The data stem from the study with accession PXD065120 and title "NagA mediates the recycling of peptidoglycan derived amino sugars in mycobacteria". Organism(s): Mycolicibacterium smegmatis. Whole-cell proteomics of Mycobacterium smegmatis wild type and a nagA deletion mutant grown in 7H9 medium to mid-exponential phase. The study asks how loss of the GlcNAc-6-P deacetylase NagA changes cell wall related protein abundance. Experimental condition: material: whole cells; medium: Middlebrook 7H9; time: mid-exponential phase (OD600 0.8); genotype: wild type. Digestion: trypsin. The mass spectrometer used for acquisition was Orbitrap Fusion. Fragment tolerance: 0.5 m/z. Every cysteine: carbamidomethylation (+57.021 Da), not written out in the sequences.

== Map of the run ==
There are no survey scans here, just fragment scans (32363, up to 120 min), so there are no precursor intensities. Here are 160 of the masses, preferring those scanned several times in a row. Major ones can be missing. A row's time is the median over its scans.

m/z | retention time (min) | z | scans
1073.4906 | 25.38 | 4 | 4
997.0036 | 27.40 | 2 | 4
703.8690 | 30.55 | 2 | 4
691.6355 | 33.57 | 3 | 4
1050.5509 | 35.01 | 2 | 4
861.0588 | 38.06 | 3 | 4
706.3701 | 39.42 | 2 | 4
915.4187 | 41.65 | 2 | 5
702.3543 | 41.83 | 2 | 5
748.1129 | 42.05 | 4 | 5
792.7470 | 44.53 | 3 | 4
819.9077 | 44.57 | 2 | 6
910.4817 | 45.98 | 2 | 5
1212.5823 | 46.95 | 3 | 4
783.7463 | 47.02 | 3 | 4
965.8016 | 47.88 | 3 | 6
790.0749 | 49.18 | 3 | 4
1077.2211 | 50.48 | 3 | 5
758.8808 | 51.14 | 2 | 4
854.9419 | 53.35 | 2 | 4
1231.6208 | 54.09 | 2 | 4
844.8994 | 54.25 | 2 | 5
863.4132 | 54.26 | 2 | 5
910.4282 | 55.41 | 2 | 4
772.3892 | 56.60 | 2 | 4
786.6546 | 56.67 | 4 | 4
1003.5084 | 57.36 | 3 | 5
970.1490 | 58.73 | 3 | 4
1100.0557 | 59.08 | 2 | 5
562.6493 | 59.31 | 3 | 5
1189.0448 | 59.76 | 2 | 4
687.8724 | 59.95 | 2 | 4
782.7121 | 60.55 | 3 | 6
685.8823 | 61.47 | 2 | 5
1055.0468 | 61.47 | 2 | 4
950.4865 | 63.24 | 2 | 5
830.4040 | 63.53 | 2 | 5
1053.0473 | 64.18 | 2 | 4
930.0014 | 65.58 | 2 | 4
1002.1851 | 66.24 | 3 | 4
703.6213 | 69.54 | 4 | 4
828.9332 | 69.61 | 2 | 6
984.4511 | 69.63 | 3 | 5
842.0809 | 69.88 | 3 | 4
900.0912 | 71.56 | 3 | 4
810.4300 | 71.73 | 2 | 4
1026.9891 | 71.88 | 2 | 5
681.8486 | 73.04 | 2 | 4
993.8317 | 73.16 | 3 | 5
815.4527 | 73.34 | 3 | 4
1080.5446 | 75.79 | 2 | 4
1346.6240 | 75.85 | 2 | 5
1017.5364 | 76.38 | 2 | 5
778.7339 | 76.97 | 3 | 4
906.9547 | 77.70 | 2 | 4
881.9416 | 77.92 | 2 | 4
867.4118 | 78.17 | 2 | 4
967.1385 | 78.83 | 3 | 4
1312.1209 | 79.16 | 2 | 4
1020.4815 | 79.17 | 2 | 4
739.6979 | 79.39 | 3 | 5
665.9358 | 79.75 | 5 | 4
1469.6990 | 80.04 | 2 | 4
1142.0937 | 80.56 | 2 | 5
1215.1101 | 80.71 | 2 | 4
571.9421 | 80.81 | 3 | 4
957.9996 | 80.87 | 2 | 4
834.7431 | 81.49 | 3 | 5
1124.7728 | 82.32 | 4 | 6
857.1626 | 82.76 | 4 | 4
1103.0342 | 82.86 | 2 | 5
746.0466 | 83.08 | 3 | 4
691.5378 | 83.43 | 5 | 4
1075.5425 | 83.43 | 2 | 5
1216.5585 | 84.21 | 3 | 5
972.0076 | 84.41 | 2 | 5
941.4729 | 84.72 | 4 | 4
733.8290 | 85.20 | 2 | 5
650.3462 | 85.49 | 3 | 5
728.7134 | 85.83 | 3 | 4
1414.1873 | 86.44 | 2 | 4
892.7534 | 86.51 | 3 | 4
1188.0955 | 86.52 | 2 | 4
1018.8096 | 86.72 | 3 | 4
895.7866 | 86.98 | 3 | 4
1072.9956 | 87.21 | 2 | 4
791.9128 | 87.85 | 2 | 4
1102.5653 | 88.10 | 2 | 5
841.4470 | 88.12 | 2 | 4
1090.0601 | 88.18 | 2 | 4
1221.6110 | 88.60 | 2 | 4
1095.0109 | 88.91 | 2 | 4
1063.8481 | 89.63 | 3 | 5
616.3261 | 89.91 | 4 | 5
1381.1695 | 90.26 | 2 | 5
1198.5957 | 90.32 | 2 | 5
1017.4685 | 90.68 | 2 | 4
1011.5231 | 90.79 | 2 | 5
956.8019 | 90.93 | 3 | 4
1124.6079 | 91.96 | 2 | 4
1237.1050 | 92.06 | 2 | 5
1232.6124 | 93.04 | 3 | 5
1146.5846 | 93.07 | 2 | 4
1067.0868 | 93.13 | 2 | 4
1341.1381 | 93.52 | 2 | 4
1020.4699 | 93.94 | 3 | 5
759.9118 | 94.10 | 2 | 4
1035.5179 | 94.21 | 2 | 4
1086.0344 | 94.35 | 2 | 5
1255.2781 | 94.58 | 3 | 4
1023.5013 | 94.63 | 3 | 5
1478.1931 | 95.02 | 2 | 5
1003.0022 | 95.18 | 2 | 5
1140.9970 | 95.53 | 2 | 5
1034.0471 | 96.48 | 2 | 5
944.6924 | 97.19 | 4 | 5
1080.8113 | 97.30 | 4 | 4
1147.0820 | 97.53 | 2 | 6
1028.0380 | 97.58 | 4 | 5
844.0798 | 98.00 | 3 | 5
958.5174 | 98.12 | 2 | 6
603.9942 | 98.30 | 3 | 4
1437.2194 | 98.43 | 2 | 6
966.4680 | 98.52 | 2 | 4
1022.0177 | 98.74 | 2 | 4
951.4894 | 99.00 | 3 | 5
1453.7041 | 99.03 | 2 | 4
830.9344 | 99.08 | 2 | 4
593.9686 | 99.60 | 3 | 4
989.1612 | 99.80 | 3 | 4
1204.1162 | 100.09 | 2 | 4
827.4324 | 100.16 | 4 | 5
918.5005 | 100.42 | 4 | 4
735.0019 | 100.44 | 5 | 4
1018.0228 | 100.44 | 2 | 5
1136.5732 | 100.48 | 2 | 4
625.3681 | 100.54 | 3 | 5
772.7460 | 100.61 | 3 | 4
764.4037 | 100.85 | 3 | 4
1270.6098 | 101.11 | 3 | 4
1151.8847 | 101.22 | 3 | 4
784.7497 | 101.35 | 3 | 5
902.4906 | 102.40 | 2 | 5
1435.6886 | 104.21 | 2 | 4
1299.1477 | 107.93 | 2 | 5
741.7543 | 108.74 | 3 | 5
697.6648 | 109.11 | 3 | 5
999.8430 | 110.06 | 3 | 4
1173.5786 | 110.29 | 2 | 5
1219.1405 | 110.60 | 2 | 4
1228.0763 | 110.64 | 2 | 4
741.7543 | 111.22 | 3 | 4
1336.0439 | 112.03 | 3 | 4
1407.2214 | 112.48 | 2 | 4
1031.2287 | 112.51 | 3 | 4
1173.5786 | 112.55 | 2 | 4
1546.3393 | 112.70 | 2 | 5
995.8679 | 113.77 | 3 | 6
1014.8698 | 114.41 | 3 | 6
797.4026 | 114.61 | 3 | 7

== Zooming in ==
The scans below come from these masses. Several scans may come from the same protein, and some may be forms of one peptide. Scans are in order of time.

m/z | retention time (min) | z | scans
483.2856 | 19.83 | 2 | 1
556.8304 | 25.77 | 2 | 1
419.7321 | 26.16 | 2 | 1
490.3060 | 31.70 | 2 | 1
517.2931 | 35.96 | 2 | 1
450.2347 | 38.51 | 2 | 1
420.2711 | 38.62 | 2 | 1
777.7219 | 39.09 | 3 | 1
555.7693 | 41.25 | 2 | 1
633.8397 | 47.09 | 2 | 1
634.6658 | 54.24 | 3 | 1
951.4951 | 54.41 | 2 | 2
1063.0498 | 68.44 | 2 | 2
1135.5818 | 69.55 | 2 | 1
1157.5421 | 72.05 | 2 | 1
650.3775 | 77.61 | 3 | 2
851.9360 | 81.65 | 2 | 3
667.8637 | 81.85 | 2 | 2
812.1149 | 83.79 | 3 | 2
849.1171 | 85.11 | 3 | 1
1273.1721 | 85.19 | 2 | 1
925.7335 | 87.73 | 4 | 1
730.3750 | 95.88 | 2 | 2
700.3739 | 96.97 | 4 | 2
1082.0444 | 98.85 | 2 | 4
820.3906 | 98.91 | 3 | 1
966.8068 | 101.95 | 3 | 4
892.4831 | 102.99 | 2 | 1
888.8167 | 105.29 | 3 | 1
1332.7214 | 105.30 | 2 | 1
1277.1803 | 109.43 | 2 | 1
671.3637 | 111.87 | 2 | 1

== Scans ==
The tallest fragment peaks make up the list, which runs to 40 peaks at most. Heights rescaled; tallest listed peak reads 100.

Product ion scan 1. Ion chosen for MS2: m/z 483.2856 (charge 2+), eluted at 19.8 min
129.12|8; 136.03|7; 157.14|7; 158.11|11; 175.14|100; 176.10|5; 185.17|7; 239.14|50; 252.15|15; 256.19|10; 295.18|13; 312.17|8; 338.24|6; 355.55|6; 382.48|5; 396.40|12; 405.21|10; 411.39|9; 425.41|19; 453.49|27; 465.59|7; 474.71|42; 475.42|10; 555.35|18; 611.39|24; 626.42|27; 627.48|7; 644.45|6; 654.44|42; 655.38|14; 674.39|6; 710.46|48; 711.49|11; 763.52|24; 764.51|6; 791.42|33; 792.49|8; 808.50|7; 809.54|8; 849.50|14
Matched peaks: y1 (175.14), y2 (312.17), y3 (411.39), y5 (611.39), y6 (710.46), b2 (256.19), b5 (555.35), b6 (654.44), b7 (791.42), b7^2 (396.40), y1-18 (157.14), y1-17 (158.11), y2-17 (295.18), y7-17 (849.50), b2-17 (239.14), b3-17 (338.24), a6 (626.42), a7 (763.52), p-18^2 (474.71), b6 isotope (655.38), y6 isotope (711.49), b7 isotope (792.49)
Proposed peptide: VRVEAVHR, probability 99%
Protein: Methyltransferase type 11 (MSMEI_4202, I7GD84)

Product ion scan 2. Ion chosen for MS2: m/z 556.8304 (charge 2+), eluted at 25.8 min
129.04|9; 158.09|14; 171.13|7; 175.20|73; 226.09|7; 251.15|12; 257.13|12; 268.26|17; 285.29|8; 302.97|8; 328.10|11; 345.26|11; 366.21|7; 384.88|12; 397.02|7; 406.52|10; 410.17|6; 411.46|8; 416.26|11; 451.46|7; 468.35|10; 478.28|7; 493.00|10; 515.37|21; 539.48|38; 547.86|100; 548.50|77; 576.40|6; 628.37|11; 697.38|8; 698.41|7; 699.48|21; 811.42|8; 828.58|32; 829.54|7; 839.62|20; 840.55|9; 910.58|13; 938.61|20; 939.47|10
Matched peaks: y1 (175.20), y3 (345.26), y4 (416.26), y5 (515.37), y6 (628.37), y7 (699.48), y8 (828.58), y9^2 (493.00), b2 (285.29), b6 (697.38), b7^2 (384.88), b8 (839.62), b9 (938.61), y1-17 (158.09), b2-17 (268.26), b4-17 (468.35), a9 (910.58), a2 or y2-17 (257.13), y8-17 or a8 (811.42), p-18^2 (547.86), y8 isotope (829.54), b8 isotope (840.55), b9 isotope (939.47)
Proposed peptide: QREAIVAAVR, probability 99%
Protein: TetR-family transcriptional regulator (MSMEI_0981, I7FZQ1)

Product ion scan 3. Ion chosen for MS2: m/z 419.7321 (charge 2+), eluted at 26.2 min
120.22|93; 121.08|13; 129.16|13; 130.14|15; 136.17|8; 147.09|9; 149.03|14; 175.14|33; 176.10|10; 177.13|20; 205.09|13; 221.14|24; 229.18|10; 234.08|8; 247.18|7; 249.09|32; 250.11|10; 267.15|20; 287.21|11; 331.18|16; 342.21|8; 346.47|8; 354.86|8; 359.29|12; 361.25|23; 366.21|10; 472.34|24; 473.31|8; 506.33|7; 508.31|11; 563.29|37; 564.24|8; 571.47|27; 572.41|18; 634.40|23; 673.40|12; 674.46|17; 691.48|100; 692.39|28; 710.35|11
Matched peaks: y1 (147.09), y2 (234.08), y3 (331.18), y5 (634.40), y6 (691.48), y6^2 (346.47), b2 (205.09), b4 (508.31), y1-18 (129.16), y1-17 (130.14), y6-18 (673.40), a2 (177.13), b6-18 or y6-17 (674.46)
Proposed peptide: FGFRPSK, probability 99%
Protein: Glutamine-dependent NAD(+) synthetase (nadE, I7GDU2)

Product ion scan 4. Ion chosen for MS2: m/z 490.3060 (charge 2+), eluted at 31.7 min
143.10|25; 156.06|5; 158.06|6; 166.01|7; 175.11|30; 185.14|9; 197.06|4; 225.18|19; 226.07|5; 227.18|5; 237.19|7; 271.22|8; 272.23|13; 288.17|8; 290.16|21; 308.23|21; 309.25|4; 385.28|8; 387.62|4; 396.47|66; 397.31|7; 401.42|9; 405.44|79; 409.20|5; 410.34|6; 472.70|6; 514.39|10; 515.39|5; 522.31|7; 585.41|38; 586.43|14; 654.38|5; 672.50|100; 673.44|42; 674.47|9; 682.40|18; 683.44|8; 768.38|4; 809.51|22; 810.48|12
Matched peaks: y1 (175.11), y2 (288.17), y3 (401.42), y4 (514.39), y5 (585.41), y6 (672.50), y7 (809.51), y7^2 (405.44), b3 (308.23), y1-17 (158.06), y2-17 (271.22), y6-18 (654.38), y7-18^2 (396.47), b3-18 (290.16), a2 (143.10), y5 isotope (586.43), y6 isotope (673.44), y7 isotope (810.48)
Proposed peptide: AVHSALLLR, probability 99%
Protein: Methyltransferase type 11 (MSMEI_4202, I7GD84)

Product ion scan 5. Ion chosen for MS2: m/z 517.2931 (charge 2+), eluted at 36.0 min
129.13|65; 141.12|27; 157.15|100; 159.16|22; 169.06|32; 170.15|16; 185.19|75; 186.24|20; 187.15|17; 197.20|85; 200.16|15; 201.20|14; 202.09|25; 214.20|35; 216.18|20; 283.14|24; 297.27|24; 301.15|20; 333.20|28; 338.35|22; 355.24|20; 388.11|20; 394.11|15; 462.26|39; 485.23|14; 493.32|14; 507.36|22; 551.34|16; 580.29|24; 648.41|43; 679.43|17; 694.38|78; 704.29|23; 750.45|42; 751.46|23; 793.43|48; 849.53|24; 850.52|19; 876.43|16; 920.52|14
Matched peaks: y3 (388.11), y4 (551.34), y5 (679.43), y6 (750.45), y7 (849.53), y8 (920.52), b2 (185.19), b4 (355.24), a2 (157.15), y6 isotope (751.46)
Proposed peptide: IAVAQYNVR, probability 99%
Protein: thioredoxin-dependent peroxiredoxin (MSMEG_4753, A0R1H3)

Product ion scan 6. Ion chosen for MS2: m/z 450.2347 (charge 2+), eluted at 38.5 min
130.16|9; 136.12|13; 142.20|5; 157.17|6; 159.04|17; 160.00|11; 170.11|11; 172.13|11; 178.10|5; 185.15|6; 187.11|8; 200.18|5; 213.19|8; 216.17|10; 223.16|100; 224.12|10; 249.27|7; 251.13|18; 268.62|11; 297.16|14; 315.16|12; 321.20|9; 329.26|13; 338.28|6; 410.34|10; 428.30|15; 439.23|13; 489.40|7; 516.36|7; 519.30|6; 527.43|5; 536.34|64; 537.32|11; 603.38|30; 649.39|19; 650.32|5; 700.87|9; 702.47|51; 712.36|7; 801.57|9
Matched peaks: y2 (338.28), y3 (439.23), y4 (536.34), y4^2 (268.62), y5 (649.39), b2 (251.13), y1-18 (157.17), y2-17 (321.20), y4-17 (519.30), a2 (223.16), imm(Y) (136.12), y4 isotope (537.32), y5 isotope (650.32)
Proposed peptide: SYLPTYR, probability 98%
Protein: Glutamine-dependent NAD(+) synthetase (nadE, I7GDU2)

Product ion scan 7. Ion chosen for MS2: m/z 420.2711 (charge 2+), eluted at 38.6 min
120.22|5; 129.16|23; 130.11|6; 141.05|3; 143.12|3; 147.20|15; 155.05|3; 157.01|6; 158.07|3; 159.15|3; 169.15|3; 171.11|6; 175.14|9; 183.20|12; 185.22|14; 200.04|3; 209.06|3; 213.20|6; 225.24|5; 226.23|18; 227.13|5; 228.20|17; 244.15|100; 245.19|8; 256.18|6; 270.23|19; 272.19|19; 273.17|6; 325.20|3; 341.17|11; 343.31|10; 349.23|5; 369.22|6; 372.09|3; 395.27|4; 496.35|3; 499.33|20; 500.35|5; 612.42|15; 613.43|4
Matched peaks: y1 (147.20), y2 (244.15), y3 (343.31), y5 (499.33), y6 (612.42), b3 (228.20), b4 (341.17), y2-18 (226.23), y3-18 (325.20), b2 or y1-18 (129.16), y5 isotope (500.35), y6 isotope (613.43)
Proposed peptide: GAVLGVVPK, probability 99%
Protein: Glutamine-dependent NAD(+) synthetase (nadE, I7GDU2)

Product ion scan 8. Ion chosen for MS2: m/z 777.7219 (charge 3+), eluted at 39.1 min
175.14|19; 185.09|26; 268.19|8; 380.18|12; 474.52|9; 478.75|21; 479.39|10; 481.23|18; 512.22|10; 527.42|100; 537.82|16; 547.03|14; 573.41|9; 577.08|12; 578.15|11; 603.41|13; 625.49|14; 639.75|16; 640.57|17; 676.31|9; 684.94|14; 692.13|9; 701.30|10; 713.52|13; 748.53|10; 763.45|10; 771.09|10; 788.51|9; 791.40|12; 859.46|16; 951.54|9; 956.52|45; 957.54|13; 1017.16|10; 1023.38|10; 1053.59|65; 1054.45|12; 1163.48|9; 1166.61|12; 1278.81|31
Matched peaks: y1 (175.14), y5 (603.41), y7 (788.51), y8 (859.46), y9 (956.52), y9^2 (478.75), y10 (1053.59), y10^2 (527.42), y15^2 (771.09), b2 (185.09), b7 (791.40), b10^2 (547.03), b11 (1163.48), b12 (1278.81), b17^3 (577.08), b11-18^2 (573.41), b12^2 or y18^3 (639.75), b15-18^2 or a7 (763.45), y9 isotope (957.54), y10 isotope (1054.45)
Proposed peptide: LAACTHHTSLADPPANAESVLR, probability 99%
Protein: Glutamine-dependent NAD(+) synthetase (nadE, I7GDU2)

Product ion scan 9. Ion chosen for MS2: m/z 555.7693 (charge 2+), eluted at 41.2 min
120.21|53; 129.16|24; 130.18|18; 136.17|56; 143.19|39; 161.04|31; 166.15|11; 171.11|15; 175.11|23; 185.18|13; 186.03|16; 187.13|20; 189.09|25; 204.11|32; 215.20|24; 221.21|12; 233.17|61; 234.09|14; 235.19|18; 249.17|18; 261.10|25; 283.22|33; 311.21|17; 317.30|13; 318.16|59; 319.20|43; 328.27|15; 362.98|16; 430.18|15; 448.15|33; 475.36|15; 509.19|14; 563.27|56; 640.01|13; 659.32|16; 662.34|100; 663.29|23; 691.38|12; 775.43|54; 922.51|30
Matched peaks: y2 (204.11), y3 (319.20), y4 (448.15), y5 (563.27), y6 (662.34), y7 (775.43), y8 (922.51), b2 (189.09), y1-18 (129.16), y2-17 (187.13), y4-18 (430.18), b2-18 (171.11), b3-18 (318.16), a2 (161.04), imm(F) (120.21)
Proposed peptide: STFLVDEDGK, probability 99%
Protein: thioredoxin-dependent peroxiredoxin (MSMEG_4753, A0R1H3)

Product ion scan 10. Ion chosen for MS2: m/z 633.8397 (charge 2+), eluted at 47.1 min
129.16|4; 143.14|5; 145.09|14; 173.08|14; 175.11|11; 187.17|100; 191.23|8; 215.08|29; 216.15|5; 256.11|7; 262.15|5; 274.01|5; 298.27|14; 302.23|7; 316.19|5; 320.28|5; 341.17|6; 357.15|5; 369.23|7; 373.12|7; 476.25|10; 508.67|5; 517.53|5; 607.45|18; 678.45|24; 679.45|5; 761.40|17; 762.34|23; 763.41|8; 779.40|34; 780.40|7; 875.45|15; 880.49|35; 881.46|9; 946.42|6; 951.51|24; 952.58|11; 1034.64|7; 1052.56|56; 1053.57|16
Matched peaks: y1 (175.11), y2 (262.15), y4 (476.25), y5 (607.45), y6 (678.45), y7 (779.40), y8 (880.49), y9 (951.51), y10 (1052.56), b2 (215.08), b3 (316.19), y3-18 (357.15), y7-18 (761.40), y7-17 (762.34), y10-18 (1034.64), b3-18 (298.27), b4-18 (369.23), b9-17 (875.45), a2 (187.17), y6 isotope (679.45), y7 isotope (780.40), y8 isotope (881.46), y9 isotope (952.58), y10 isotope (1053.57)
Proposed peptide: TLTATTAMTLSR, probability 99%
Protein: TetR-family transcriptional regulator (MSMEI_0981, I7FZQ1)

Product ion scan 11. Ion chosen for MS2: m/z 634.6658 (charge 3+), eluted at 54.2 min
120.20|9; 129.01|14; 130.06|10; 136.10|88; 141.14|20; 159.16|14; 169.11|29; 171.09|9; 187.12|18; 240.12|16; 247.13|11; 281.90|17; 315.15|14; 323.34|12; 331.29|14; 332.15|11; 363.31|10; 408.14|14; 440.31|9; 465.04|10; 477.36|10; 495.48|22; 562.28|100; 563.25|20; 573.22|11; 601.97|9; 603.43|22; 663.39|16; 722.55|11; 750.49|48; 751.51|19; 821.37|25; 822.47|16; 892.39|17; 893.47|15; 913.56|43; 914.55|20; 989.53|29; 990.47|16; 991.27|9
Matched peaks: y3 (408.14), y5 (562.28), y5^2 (281.90), y6 (663.39), y8 (821.37), y9 (892.39), y10 (989.53), y10^2 (495.48), b3^2 (171.09), b4 (440.31), b5 (603.43), b7 (913.56), a6 (722.55), b3-18 or y6-18^2 (323.34), b6 or y7 (750.49), imm(F) (120.20), imm(Y) (136.10), y5 isotope (563.25), y8 isotope (822.47), b7 isotope (914.55), y10 isotope (990.47)
Proposed peptide: KVIVYFYPAASTPGCTK, probability 99%
Protein: thioredoxin-dependent peroxiredoxin (MSMEG_4753, A0R1H3)

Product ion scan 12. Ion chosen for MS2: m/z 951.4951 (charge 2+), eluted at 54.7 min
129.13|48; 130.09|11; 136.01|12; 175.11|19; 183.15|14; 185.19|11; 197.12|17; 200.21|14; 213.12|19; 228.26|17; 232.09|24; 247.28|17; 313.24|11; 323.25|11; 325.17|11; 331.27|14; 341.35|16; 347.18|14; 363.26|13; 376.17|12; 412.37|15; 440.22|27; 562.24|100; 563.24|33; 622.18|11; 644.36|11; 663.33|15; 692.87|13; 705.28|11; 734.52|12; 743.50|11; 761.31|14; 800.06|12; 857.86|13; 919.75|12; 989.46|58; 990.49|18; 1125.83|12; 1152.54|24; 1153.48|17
The same neutral mass as scan 11, in a different charge state and at about the same time. Recurring here: that scan's b4, y5, y6 and y10.
Matched peaks: y5 (562.24), y6 (663.33), y10 (989.46), y11 (1152.54), b2 (228.26), b3 (341.35), b4 (440.22), y1-18 (129.13), b3-18 (323.25), a2 (200.21), a3 (313.24), a4 (412.37), imm(Y) (136.01), y5 isotope (563.24), y10 isotope (990.49), y11 isotope (1153.48)
Proposed peptide: KVIVYFYPAASTPGCTK, probability 90%
Protein: thioredoxin-dependent peroxiredoxin (MSMEG_4753, A0R1H3)

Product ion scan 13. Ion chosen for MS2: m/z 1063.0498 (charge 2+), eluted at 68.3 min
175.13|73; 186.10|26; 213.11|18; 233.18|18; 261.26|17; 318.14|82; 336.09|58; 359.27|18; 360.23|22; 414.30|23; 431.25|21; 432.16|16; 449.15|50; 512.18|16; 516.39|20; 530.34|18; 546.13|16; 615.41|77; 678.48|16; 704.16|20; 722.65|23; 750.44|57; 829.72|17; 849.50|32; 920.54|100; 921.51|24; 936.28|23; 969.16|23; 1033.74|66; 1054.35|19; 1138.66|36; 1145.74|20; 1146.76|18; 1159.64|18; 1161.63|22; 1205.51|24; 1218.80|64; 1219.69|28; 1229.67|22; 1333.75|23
Relative to scan 5, this peptide measures about 1091.51 Da heavier. The peaks in common include scan 5's y6, y7 and y8.
Matched peaks: y1 (175.13), y6 (750.44), y7 (849.50), y8 (920.54), y9 (1033.74), y10 (1161.63), y11 (1218.80), y12 (1333.75), y17^2 (969.16), b3 (336.09), b4 (449.15), b11 (1205.51), b3-18 (318.14), b4-18 (431.25), b5-18 (530.34), p-18^2 (1054.35), y8 isotope (921.51), y11 isotope (1219.69)
Proposed peptide: STFLVDEDGKIAVAQYNVR, probability 99%
Protein: thioredoxin-dependent peroxiredoxin (MSMEG_4753, A0R1H3)

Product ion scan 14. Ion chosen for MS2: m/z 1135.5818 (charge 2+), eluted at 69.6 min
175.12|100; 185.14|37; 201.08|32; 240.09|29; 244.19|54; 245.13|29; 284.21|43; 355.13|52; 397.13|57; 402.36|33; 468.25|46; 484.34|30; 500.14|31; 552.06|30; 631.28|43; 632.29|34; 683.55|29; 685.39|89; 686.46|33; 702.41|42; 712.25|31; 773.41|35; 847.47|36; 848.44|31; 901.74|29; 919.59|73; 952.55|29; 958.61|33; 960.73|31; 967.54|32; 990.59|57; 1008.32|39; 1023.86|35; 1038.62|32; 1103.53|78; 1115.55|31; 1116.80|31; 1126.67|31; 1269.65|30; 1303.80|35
Matched peaks: y1 (175.12), y3 (402.36), y6 (685.39), y8 (919.59), y9 (990.59), y10 (1103.53), y12 (1303.80), y18^2 (958.61), b3 (240.09), b4 (355.13), b5 (468.25), b6 (631.28), b7 (702.41), b8 (773.41), b10 (967.54), b11 (1038.62), y4-17 (484.34), y17^2 or y8-18 (901.74), p-18^2 (1126.67), y6 isotope (686.46)
Proposed peptide: APADLYAAGHAELAAYPSVQVR, probability 99%
Protein: Methyltransferase type 11 (MSMEI_4202, I7GD84)

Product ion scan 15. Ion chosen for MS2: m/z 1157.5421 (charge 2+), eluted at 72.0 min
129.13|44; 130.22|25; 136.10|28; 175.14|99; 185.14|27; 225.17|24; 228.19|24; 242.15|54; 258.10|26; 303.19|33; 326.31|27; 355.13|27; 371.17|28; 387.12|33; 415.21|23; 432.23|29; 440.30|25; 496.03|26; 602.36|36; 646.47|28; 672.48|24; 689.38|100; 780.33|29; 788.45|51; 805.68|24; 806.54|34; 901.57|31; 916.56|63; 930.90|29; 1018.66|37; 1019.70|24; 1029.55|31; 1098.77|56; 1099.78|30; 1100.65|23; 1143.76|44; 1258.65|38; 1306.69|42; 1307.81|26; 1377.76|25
Matched peaks: y1 (175.14), y2 (303.19), y3 (432.23), y5 (602.36), y6 (689.38), y7 (788.45), y8 (916.56), y9 (1029.55), y10 (1143.76), y11 (1306.69), y12 (1377.76), b2 (242.15), y3-17 (415.21), b2-17 (225.17), a6 (780.33), imm(Y) (136.10), y11 isotope (1307.81)
Proposed peptide: LQQDCYEAYNIQVSGLEQR, probability 99%
Protein: Glutamine-dependent NAD(+) synthetase (nadE, I7GDU2)

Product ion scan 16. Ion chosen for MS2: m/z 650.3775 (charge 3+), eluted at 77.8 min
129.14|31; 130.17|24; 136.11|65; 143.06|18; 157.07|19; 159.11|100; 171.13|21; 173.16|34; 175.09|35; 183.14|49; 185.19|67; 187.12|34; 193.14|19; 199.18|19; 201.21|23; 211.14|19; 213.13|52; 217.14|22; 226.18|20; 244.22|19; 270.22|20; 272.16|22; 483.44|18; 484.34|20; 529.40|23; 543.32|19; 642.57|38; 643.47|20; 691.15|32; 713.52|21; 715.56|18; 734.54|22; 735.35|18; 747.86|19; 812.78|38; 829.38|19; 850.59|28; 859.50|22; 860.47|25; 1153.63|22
Matched peaks: y1 (175.09), y3^2 (159.11), y5 (529.40), y6 (642.57), y7 (713.52), y8 (850.59), y11 (1153.63), y14^2 (691.15), y15^2 (734.54), y17^2 (812.78), b2 (213.13), y1-18 (157.07), a2 (185.19), y6 isotope (643.47)
Proposed peptide: IVLGVSGGLDSTHALIVAAR, probability 99%
Protein: Glutamine-dependent NAD(+) synthetase (nadE, I7GDU2)

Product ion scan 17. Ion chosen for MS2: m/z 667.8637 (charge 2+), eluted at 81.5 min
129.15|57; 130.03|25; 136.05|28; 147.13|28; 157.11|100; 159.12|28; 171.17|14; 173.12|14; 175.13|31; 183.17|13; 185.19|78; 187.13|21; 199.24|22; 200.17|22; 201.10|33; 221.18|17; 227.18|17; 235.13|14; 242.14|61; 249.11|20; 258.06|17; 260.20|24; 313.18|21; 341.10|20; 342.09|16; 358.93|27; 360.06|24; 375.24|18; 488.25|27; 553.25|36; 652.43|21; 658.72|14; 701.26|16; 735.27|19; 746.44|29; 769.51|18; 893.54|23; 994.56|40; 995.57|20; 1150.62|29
Matched peaks: y1 (147.13), y2 (260.20), y3 (375.24), y4 (488.25), y6 (746.44), y7 (893.54), y8 (994.56), y10 (1150.62), b2 (185.19), b3 (242.14), b4 (341.10), y1-18 (129.15), a2 (157.11), a4 (313.18), p-18^2 (658.72), y8 isotope (995.57)
Proposed peptide: ALGVTFEEIDIK, probability 99%
Protein: Glutamine-dependent NAD(+) synthetase (nadE, I7GDU2)

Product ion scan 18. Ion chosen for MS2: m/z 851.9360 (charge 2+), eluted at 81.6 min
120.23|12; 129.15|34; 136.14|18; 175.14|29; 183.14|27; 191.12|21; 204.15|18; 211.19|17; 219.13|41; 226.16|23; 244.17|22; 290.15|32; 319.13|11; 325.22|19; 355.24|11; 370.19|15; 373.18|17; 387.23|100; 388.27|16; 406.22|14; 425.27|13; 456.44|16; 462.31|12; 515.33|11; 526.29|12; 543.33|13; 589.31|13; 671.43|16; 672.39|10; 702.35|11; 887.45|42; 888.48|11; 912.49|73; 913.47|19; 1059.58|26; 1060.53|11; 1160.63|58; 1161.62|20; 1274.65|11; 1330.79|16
Matched peaks: y1 (175.14), y2 (290.15), y3 (387.23), y5 (589.31), y6 (702.35), y8 (912.49), y9 (1059.58), y10 (1160.63), y12 (1330.79), b2 (244.17), b3 (373.18), b5 (543.33), y3-17 (370.19), b2-18 (226.16), b3-18 (355.24), b5-17 (526.29), a5 (515.33), imm(F) (120.23), y3 isotope (388.27), y8 isotope (913.47), y9 isotope (1060.53), y10 isotope (1161.62)
Proposed peptide: DKEGLTFPLLSDPDR, probability 99%
Protein: thioredoxin-dependent peroxiredoxin (MSMEG_4753, A0R1H3)

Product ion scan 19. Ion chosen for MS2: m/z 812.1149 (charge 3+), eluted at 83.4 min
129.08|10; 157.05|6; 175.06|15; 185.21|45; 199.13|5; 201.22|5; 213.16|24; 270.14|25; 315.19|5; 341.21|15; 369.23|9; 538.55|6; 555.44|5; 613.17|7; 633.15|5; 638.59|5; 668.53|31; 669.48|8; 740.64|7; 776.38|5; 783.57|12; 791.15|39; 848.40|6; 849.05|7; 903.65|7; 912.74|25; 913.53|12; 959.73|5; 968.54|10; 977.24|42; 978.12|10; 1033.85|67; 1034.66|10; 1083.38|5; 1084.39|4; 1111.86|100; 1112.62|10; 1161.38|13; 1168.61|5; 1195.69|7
Matched peaks: y1 (175.06), y5 (555.44), y6 (668.53), y7 (783.57), y11 (1195.69), y14^2 (740.64), y15^2 (791.15), y16^2 (848.40), y17^2 (912.74), y18^2 (977.24), y19^2 (1033.85), y21^2 (1111.86), y22^2 (1161.38), b2 (213.16), b3 (270.14), b4 (369.23), y1-18 (157.05), y17-18^2 (903.65), a2 (185.21), a4 (341.21), y6 isotope (669.48)
Proposed peptide: IVGVIEQDTGARPISDDLPALVR, probability 99%
Protein: TetR-family transcriptional regulator (MSMEI_0981, I7FZQ1)

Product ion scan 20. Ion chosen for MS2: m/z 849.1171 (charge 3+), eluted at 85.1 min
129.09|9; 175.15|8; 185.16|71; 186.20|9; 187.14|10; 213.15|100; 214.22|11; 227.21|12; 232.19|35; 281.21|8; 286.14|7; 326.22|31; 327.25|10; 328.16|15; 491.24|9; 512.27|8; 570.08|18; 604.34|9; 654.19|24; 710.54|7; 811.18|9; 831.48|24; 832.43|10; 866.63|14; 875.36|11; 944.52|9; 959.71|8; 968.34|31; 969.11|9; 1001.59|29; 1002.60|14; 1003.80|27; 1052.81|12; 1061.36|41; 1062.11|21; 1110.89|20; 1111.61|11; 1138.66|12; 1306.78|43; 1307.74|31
Matched peaks: y1 (175.15), y2 (232.19), y5 (491.24), y6 (604.34), y9 (831.48), y10 (944.52), y11 (1001.59), y12 (1138.66), y12^2 (570.08), y14 (1306.78), y14^2 (654.19), y15^2 (710.54), y17^2 (811.18), y18^2 (875.36), y20^2 (968.34), y21^2 (1003.80), y22^2 (1061.36), y23^2 (1110.89), b2 (213.15), b3 (326.22), a2 (185.16), y9 isotope (832.43), y11 isotope (1002.60), y14 isotope (1307.74)
Proposed peptide: VLLVDAGEQSNLPAHGIGGLLGSDGR, probability 99%
Protein: Methyltransferase type 11 (MSMEI_4202, I7GD84)

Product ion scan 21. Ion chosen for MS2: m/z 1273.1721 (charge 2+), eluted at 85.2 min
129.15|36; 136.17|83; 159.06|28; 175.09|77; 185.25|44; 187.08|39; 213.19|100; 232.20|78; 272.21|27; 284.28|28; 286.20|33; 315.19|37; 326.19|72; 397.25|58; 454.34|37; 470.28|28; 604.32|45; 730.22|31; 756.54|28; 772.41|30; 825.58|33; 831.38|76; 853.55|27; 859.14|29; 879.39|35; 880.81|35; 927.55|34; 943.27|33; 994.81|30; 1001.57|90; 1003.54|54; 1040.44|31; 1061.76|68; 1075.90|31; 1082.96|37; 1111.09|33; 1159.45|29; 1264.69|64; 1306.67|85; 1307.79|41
The same neutral mass as scan 20, in a different charge state and at about the same time. The peaks in common include scan 20's b3, y1, y2, y6, y9, y11, y14 and y21^2.
Matched peaks: y1 (175.09), y2 (232.20), y6 (604.32), y9 (831.38), y11 (1001.57), y14 (1306.67), y21^2 (1003.54), b2 (213.19), b3 (326.19), y8-18 (756.54), a2 (185.25), y14 isotope (1307.79)
Proposed peptide: VLLVDAGEQSNLPAHGIGGLLGSDGR, probability 90%
Protein: Methyltransferase type 11 (MSMEI_4202, I7GD84)

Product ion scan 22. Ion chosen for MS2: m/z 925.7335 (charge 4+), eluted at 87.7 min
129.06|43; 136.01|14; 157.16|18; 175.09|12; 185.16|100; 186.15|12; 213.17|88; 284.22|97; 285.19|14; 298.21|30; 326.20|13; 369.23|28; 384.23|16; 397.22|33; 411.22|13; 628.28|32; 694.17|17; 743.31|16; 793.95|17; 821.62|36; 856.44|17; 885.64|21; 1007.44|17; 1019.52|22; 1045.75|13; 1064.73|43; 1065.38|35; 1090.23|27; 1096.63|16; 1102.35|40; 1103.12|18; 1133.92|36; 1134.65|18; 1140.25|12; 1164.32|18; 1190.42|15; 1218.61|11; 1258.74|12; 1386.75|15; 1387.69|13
Matched peaks: y1 (175.09), y31^3 (1102.35), b2 (185.16), b3 (284.22), b4 (397.22), b30^3 (1019.52), y5-17 (628.28), b10-18 (885.64), a4 (369.23), a2 or y1-18 (157.16)
Proposed peptide: LAVLGHAIAGMEVRLQPGDEDAGVVDREVGEVEIR, probability 50%

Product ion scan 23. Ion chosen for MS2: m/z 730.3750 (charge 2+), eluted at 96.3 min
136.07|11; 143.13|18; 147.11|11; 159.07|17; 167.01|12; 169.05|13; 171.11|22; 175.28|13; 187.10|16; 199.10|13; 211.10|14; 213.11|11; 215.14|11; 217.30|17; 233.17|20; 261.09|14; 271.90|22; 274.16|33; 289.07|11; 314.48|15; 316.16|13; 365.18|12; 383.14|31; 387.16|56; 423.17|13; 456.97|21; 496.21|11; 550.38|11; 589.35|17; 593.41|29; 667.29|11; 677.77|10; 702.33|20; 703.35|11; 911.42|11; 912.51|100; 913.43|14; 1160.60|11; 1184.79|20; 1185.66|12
Compared with scan 18, this peptide measures about 243.12 Da lighter. Shared peaks include scan 18's y1, y3, y5, y6, y8 and y10.
Matched peaks: y1 (175.28), y3 (387.16), y5 (589.35), y6 (702.33), y8 (912.51), y8^2 (456.97), y10 (1160.60), b2 (187.10), b2-18 (169.05), b4-18 (383.14), a2 (159.07), y6 isotope (703.35), y8 isotope (913.43)
Proposed peptide: EGLTFPLLSDPDR, probability 99%
Protein: thioredoxin-dependent peroxiredoxin (MSMEG_4753, A0R1H3)

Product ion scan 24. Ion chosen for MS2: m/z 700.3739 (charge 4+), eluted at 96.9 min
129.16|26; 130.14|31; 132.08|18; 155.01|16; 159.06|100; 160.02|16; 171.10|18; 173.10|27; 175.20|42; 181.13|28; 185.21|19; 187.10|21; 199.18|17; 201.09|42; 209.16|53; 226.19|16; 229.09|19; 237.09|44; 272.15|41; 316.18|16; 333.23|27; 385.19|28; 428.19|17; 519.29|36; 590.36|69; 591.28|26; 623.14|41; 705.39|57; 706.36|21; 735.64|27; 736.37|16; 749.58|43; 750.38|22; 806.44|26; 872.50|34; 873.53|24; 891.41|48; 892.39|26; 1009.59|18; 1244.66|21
Matched peaks: y1 (175.20), y3 (333.23), y4 (519.29), y5 (590.36), y6 (705.39), y7 (891.41), b2 (201.09), b3 (272.15), b4 (385.19), b12 (1244.66), b12^2 (623.14), b15^2 (749.58), b16^2 (806.44), y2-17 (229.09), y3-17 (316.18), a2 (173.10), imm(W) (159.06), y5 isotope (591.28), y6 isotope (706.36), y7 isotope (892.39)
Proposed peptide: AEALLALHRPGDPGVLPTVWDAWSAR, probability 99%
Protein: Transferase (MSMEG_0422, A0QPJ7)

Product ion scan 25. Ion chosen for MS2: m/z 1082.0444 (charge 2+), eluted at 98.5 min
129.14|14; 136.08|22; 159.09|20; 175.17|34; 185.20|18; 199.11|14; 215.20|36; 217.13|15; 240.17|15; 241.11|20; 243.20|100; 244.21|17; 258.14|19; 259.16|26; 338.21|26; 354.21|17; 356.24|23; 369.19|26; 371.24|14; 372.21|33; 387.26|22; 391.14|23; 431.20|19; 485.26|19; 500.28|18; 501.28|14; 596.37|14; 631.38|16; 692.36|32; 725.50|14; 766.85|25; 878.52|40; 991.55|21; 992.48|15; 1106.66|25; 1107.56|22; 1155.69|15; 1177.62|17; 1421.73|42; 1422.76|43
Matched peaks: y1 (175.17), y3 (391.14), y6 (692.36), y8 (878.52), y9 (991.55), y10 (1106.66), y11 (1177.62), y13 (1421.73), b2 (243.20), b3 (356.24), b4 (485.26), b3-18 (338.21), b5-18 (596.37), a2 (215.20), y9 isotope (992.48), y13 isotope (1422.76)
Proposed peptide: ELLEEQPFADISVSTISER, probability 99%
Protein: TetR-family transcriptional regulator (MSMEI_0981, I7FZQ1)

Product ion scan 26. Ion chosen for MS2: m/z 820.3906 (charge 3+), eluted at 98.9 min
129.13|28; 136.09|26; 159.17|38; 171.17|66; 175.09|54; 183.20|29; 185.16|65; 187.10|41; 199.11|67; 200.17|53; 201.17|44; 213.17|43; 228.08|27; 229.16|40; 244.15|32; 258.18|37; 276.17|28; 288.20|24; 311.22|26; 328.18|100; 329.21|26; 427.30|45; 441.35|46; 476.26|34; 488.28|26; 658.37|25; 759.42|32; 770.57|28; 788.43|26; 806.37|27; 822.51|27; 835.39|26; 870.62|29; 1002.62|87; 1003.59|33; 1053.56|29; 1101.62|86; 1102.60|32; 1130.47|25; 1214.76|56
Matched peaks: y2 (276.17), y7 (806.37), y21^2 (1101.62), b2 (258.18), b5^2 (288.20), b11 (1214.76), y1-18 (129.13), y4-17 (488.28), y7-18 (788.43), imm(W) (159.17)
Proposed peptide: AWSDDIVVLTNGPDGLDDAQTEK, probability 90%
Protein: Methyltransferase type 11 (MSMEI_4202, I7GD84)

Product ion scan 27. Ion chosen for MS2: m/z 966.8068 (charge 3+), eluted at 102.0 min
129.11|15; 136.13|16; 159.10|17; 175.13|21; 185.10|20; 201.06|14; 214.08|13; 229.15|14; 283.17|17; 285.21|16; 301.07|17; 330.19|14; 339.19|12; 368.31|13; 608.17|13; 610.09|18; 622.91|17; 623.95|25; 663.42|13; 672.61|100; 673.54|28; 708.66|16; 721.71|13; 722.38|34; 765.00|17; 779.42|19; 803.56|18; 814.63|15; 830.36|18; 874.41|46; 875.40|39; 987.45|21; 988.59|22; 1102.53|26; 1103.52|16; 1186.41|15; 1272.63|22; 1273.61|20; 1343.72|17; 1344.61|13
Matched peaks: y1 (175.13), y7 (874.41), y8 (987.45), y9 (1102.53), y11 (1272.63), y12 (1343.72), b7 (830.36), b13^2 (721.71), b11^2 or y10^2 (608.17), b12^2 or y12^2 (672.61), imm(W) (159.10), y9 isotope (1103.52), y11 isotope (1273.61), y12 isotope (1344.61)
Proposed peptide: VPHDHPFPSAEEVLAGLDLPASEWER, probability 90%
Protein: Methyltransferase type 11 (MSMEI_4202, I7GD84)

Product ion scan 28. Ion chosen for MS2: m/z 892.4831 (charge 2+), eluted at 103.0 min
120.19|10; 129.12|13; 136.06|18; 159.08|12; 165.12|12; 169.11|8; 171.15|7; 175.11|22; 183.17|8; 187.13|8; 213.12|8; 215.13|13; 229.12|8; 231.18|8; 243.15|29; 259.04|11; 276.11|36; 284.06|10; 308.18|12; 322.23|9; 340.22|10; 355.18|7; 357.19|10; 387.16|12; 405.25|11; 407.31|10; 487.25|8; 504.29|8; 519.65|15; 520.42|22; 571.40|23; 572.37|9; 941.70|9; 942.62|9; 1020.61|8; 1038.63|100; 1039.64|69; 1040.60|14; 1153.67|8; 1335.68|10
Matched peaks: y1 (175.11), y5 (571.40), y9 (941.70), y10 (1038.63), y11 (1153.67), b2 (243.15), y10-18 (1020.61), a2 (215.13), imm(F) (120.19), y5 isotope (572.37), y10 isotope (1039.64)
Proposed peptide: IEFQLDPPTGDIGLLR, probability 90%
Protein: Glutamine-dependent NAD(+) synthetase (nadE, I7GDU2)

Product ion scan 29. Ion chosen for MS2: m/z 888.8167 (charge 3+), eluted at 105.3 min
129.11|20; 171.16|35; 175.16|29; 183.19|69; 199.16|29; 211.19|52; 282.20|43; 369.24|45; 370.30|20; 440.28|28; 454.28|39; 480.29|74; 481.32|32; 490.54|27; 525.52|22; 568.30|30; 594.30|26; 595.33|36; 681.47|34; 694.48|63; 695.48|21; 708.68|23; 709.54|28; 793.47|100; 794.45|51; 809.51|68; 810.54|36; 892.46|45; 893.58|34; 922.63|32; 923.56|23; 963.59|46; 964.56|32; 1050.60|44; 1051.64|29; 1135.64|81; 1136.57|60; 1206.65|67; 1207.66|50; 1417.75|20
Matched peaks: y1 (175.16), y4 (480.29), y5 (595.33), y6 (694.48), y7 (793.47), y8 (892.46), y9 (963.59), y11 (1135.64), y12 (1206.65), y14^2 (708.68), b4 (369.24), b5 (440.28), b7 (681.47), b9 (809.51), b10 (922.63), b11^2 (490.54), b12 (1050.60), b6 or y11^2 (568.30), y4 isotope (481.32), y6 isotope (695.48), y7 isotope (794.45), b9 isotope (810.54), b10 isotope (923.56), y9 isotope (964.56), b12 isotope (1051.64), y11 isotope (1136.57), y12 isotope (1207.66)
Proposed peptide: SPLAAQLGAIGAPTPLAGDAVVVDTFGR, probability 99%
Protein: Methyltransferase type 11 (MSMEI_4202, I7GD84)

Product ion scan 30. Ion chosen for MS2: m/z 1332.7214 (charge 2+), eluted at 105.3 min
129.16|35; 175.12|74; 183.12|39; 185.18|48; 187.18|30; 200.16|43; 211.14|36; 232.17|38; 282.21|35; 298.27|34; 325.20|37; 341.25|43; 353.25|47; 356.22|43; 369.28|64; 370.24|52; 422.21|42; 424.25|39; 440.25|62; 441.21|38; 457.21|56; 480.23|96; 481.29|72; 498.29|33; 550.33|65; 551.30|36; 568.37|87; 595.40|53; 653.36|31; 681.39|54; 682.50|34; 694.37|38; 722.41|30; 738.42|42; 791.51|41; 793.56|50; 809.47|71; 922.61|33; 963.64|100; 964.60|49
The same neutral mass as scan 29, at another charge and at about the same time. The peaks in common include that scan's b9, b10, y1, y4, y5, y6, y7 and y9.
Matched peaks: y1 (175.12), y2 (232.17), y4 (480.23), y5 (595.40), y6 (694.37), y7 (793.56), y9 (963.64), b2 (185.18), b3 (298.27), b4 (369.28), b5 (440.25), b6 (568.37), b7 (681.39), b8 (738.42), b9 (809.47), b10 (922.61), b6-18 (550.33), b9-18 (791.51), y9 isotope (964.60)
Proposed peptide: SPLAAQLGAIGAPTPLAGDAVVVDTFGR, probability 99%
Protein: Methyltransferase type 11 (MSMEI_4202, I7GD84)

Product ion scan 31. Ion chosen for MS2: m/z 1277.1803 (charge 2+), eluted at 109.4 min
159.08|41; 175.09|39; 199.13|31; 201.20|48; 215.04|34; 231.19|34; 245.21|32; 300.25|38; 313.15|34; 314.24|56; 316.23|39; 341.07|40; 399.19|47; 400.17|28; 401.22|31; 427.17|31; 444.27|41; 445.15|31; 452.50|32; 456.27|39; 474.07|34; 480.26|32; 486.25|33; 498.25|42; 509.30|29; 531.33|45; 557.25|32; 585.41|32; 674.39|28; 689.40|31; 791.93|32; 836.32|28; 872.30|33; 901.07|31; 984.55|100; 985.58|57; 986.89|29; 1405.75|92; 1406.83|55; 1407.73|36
Matched peaks: y1 (175.09), y4 (531.33), y9 (984.55), y13 (1405.75), b2 (201.20), b3 (314.24), b4 (427.17), b5 (498.25), b5-18 (480.26), imm(W) (159.08), y9 isotope (985.58), y13 isotope (1406.83)
Proposed peptide: TVLLAAGMDYLPPNIPGLGELWGR, probability 90%
Protein: Methyltransferase type 11 (MSMEI_4202, I7GD84)

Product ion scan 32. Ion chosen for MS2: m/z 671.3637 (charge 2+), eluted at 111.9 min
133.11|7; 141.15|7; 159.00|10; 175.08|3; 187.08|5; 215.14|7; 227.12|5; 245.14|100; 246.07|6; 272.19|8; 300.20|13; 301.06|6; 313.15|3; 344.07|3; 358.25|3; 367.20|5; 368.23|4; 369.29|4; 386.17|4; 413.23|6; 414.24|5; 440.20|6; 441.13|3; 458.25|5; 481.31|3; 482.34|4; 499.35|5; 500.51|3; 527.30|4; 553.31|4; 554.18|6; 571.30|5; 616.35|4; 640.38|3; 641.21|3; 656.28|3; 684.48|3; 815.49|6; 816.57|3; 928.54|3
Matched peaks: y2 (245.14), y3 (358.25), b2 (300.20), b3 (413.23), b5 (571.30), b6 (684.48), y2-18 (227.12), y6-18 (640.38), b4-18 (482.34), b5-18 (553.31), a2 (272.19), imm(W) (159.00)
Proposed peptide: LWLSALWGGLPE, probability 99%
Protein: TetR-family transcriptional regulator (MSMEI_0981, I7FZQ1)

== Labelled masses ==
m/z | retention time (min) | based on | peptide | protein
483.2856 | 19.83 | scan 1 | VRVEAVHR | Methyltransferase type 11 (I7GD84)
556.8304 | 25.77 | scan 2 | QREAIVAAVR | TetR-family transcriptional regulator (I7FZQ1)
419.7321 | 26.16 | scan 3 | FGFRPSK | nadE
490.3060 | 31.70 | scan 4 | AVHSALLLR | Methyltransferase type 11 (I7GD84)
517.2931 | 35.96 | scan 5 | IAVAQYNVR | thioredoxin-dependent peroxiredoxin (A0R1H3)
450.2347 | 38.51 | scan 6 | SYLPTYR | nadE
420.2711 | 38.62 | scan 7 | GAVLGVVPK | nadE
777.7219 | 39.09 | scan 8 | LAACTHHTSLADPPANAESVLR | nadE
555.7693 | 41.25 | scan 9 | STFLVDEDGK | thioredoxin-dependent peroxiredoxin (A0R1H3)
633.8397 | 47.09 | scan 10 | TLTATTAMTLSR | TetR-family transcriptional regulator (I7FZQ1)
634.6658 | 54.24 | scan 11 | KVIVYFYPAASTPGCTK | thioredoxin-dependent peroxiredoxin (A0R1H3)
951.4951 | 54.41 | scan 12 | KVIVYFYPAASTPGCTK | thioredoxin-dependent peroxiredoxin (A0R1H3)
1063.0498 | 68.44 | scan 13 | STFLVDEDGKIAVAQYNVR | thioredoxin-dependent peroxiredoxin (A0R1H3)
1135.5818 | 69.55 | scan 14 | APADLYAAGHAELAAYPSVQVR | Methyltransferase type 11 (I7GD84)
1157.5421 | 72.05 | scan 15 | LQQDCYEAYNIQVSGLEQR | nadE
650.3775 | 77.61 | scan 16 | IVLGVSGGLDSTHALIVAAR | nadE
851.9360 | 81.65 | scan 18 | DKEGLTFPLLSDPDR | thioredoxin-dependent peroxiredoxin (A0R1H3)
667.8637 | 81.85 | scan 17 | ALGVTFEEIDIK | nadE
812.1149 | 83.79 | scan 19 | IVGVIEQDTGARPISDDLPALVR | TetR-family transcriptional regulator (I7FZQ1)
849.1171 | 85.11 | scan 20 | VLLVDAGEQSNLPAHGIGGLLGSDGR | Methyltransferase type 11 (I7GD84)
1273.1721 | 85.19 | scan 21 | VLLVDAGEQSNLPAHGIGGLLGSDGR | Methyltransferase type 11 (I7GD84)
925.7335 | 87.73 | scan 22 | LAVLGHAIAGMEVRLQPGDEDAGVVDREVGEVEIR (only a guess) | -
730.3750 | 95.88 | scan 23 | EGLTFPLLSDPDR | thioredoxin-dependent peroxiredoxin (A0R1H3)
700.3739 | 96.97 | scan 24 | AEALLALHRPGDPGVLPTVWDAWSAR | Transferase (A0QPJ7)
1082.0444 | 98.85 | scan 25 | ELLEEQPFADISVSTISER | TetR-family transcriptional regulator (I7FZQ1)
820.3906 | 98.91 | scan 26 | AWSDDIVVLTNGPDGLDDAQTEK | Methyltransferase type 11 (I7GD84)
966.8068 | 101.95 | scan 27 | VPHDHPFPSAEEVLAGLDLPASEWER | Methyltransferase type 11 (I7GD84)
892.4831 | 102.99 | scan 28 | IEFQLDPPTGDIGLLR | nadE
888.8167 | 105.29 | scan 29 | SPLAAQLGAIGAPTPLAGDAVVVDTFGR | Methyltransferase type 11 (I7GD84)
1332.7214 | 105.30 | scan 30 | SPLAAQLGAIGAPTPLAGDAVVVDTFGR | Methyltransferase type 11 (I7GD84)
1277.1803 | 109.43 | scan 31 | TVLLAAGMDYLPPNIPGLGELWGR | Methyltransferase type 11 (I7GD84)
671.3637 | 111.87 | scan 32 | LWLSALWGGLPE | TetR-family transcriptional regulator (I7FZQ1)

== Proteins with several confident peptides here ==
- Scans 1, 4, 14, 20, 21, 26, 27, 29, 30 and 31: 8 peptides of Methyltransferase type 11 (MSMEI_4202, I7GD84). These scans cover residues 31-78, 103-126, 153-184, 233-260 and 462-495 of its 518 residues.
- Scans 2, 10, 19, 25 and 32: 5 peptides of TetR-family transcriptional regulator (MSMEI_0981, I7FZQ1). These scans cover residues 35-63, 159-193 and 214-225 of its 225 residues.
- Scans 3, 6, 7, 8, 15, 16, 17 and 28: 8 peptides of Glutamine-dependent NAD(+) synthetase (nadE, I7GDU2). These scans cover residues 14-35, 113-128, 306-321, 336-354, 363-382, 418-429 and 578-584 of its 680 residues.
- Scans 5, 9, 11, 12, 13, 18 and 23: 6 peptides of thioredoxin-dependent peroxiredoxin (MSMEG_4753, A0R1H3). These scans cover residues 35-51, 86-100 and 125-143 of its 157 residues.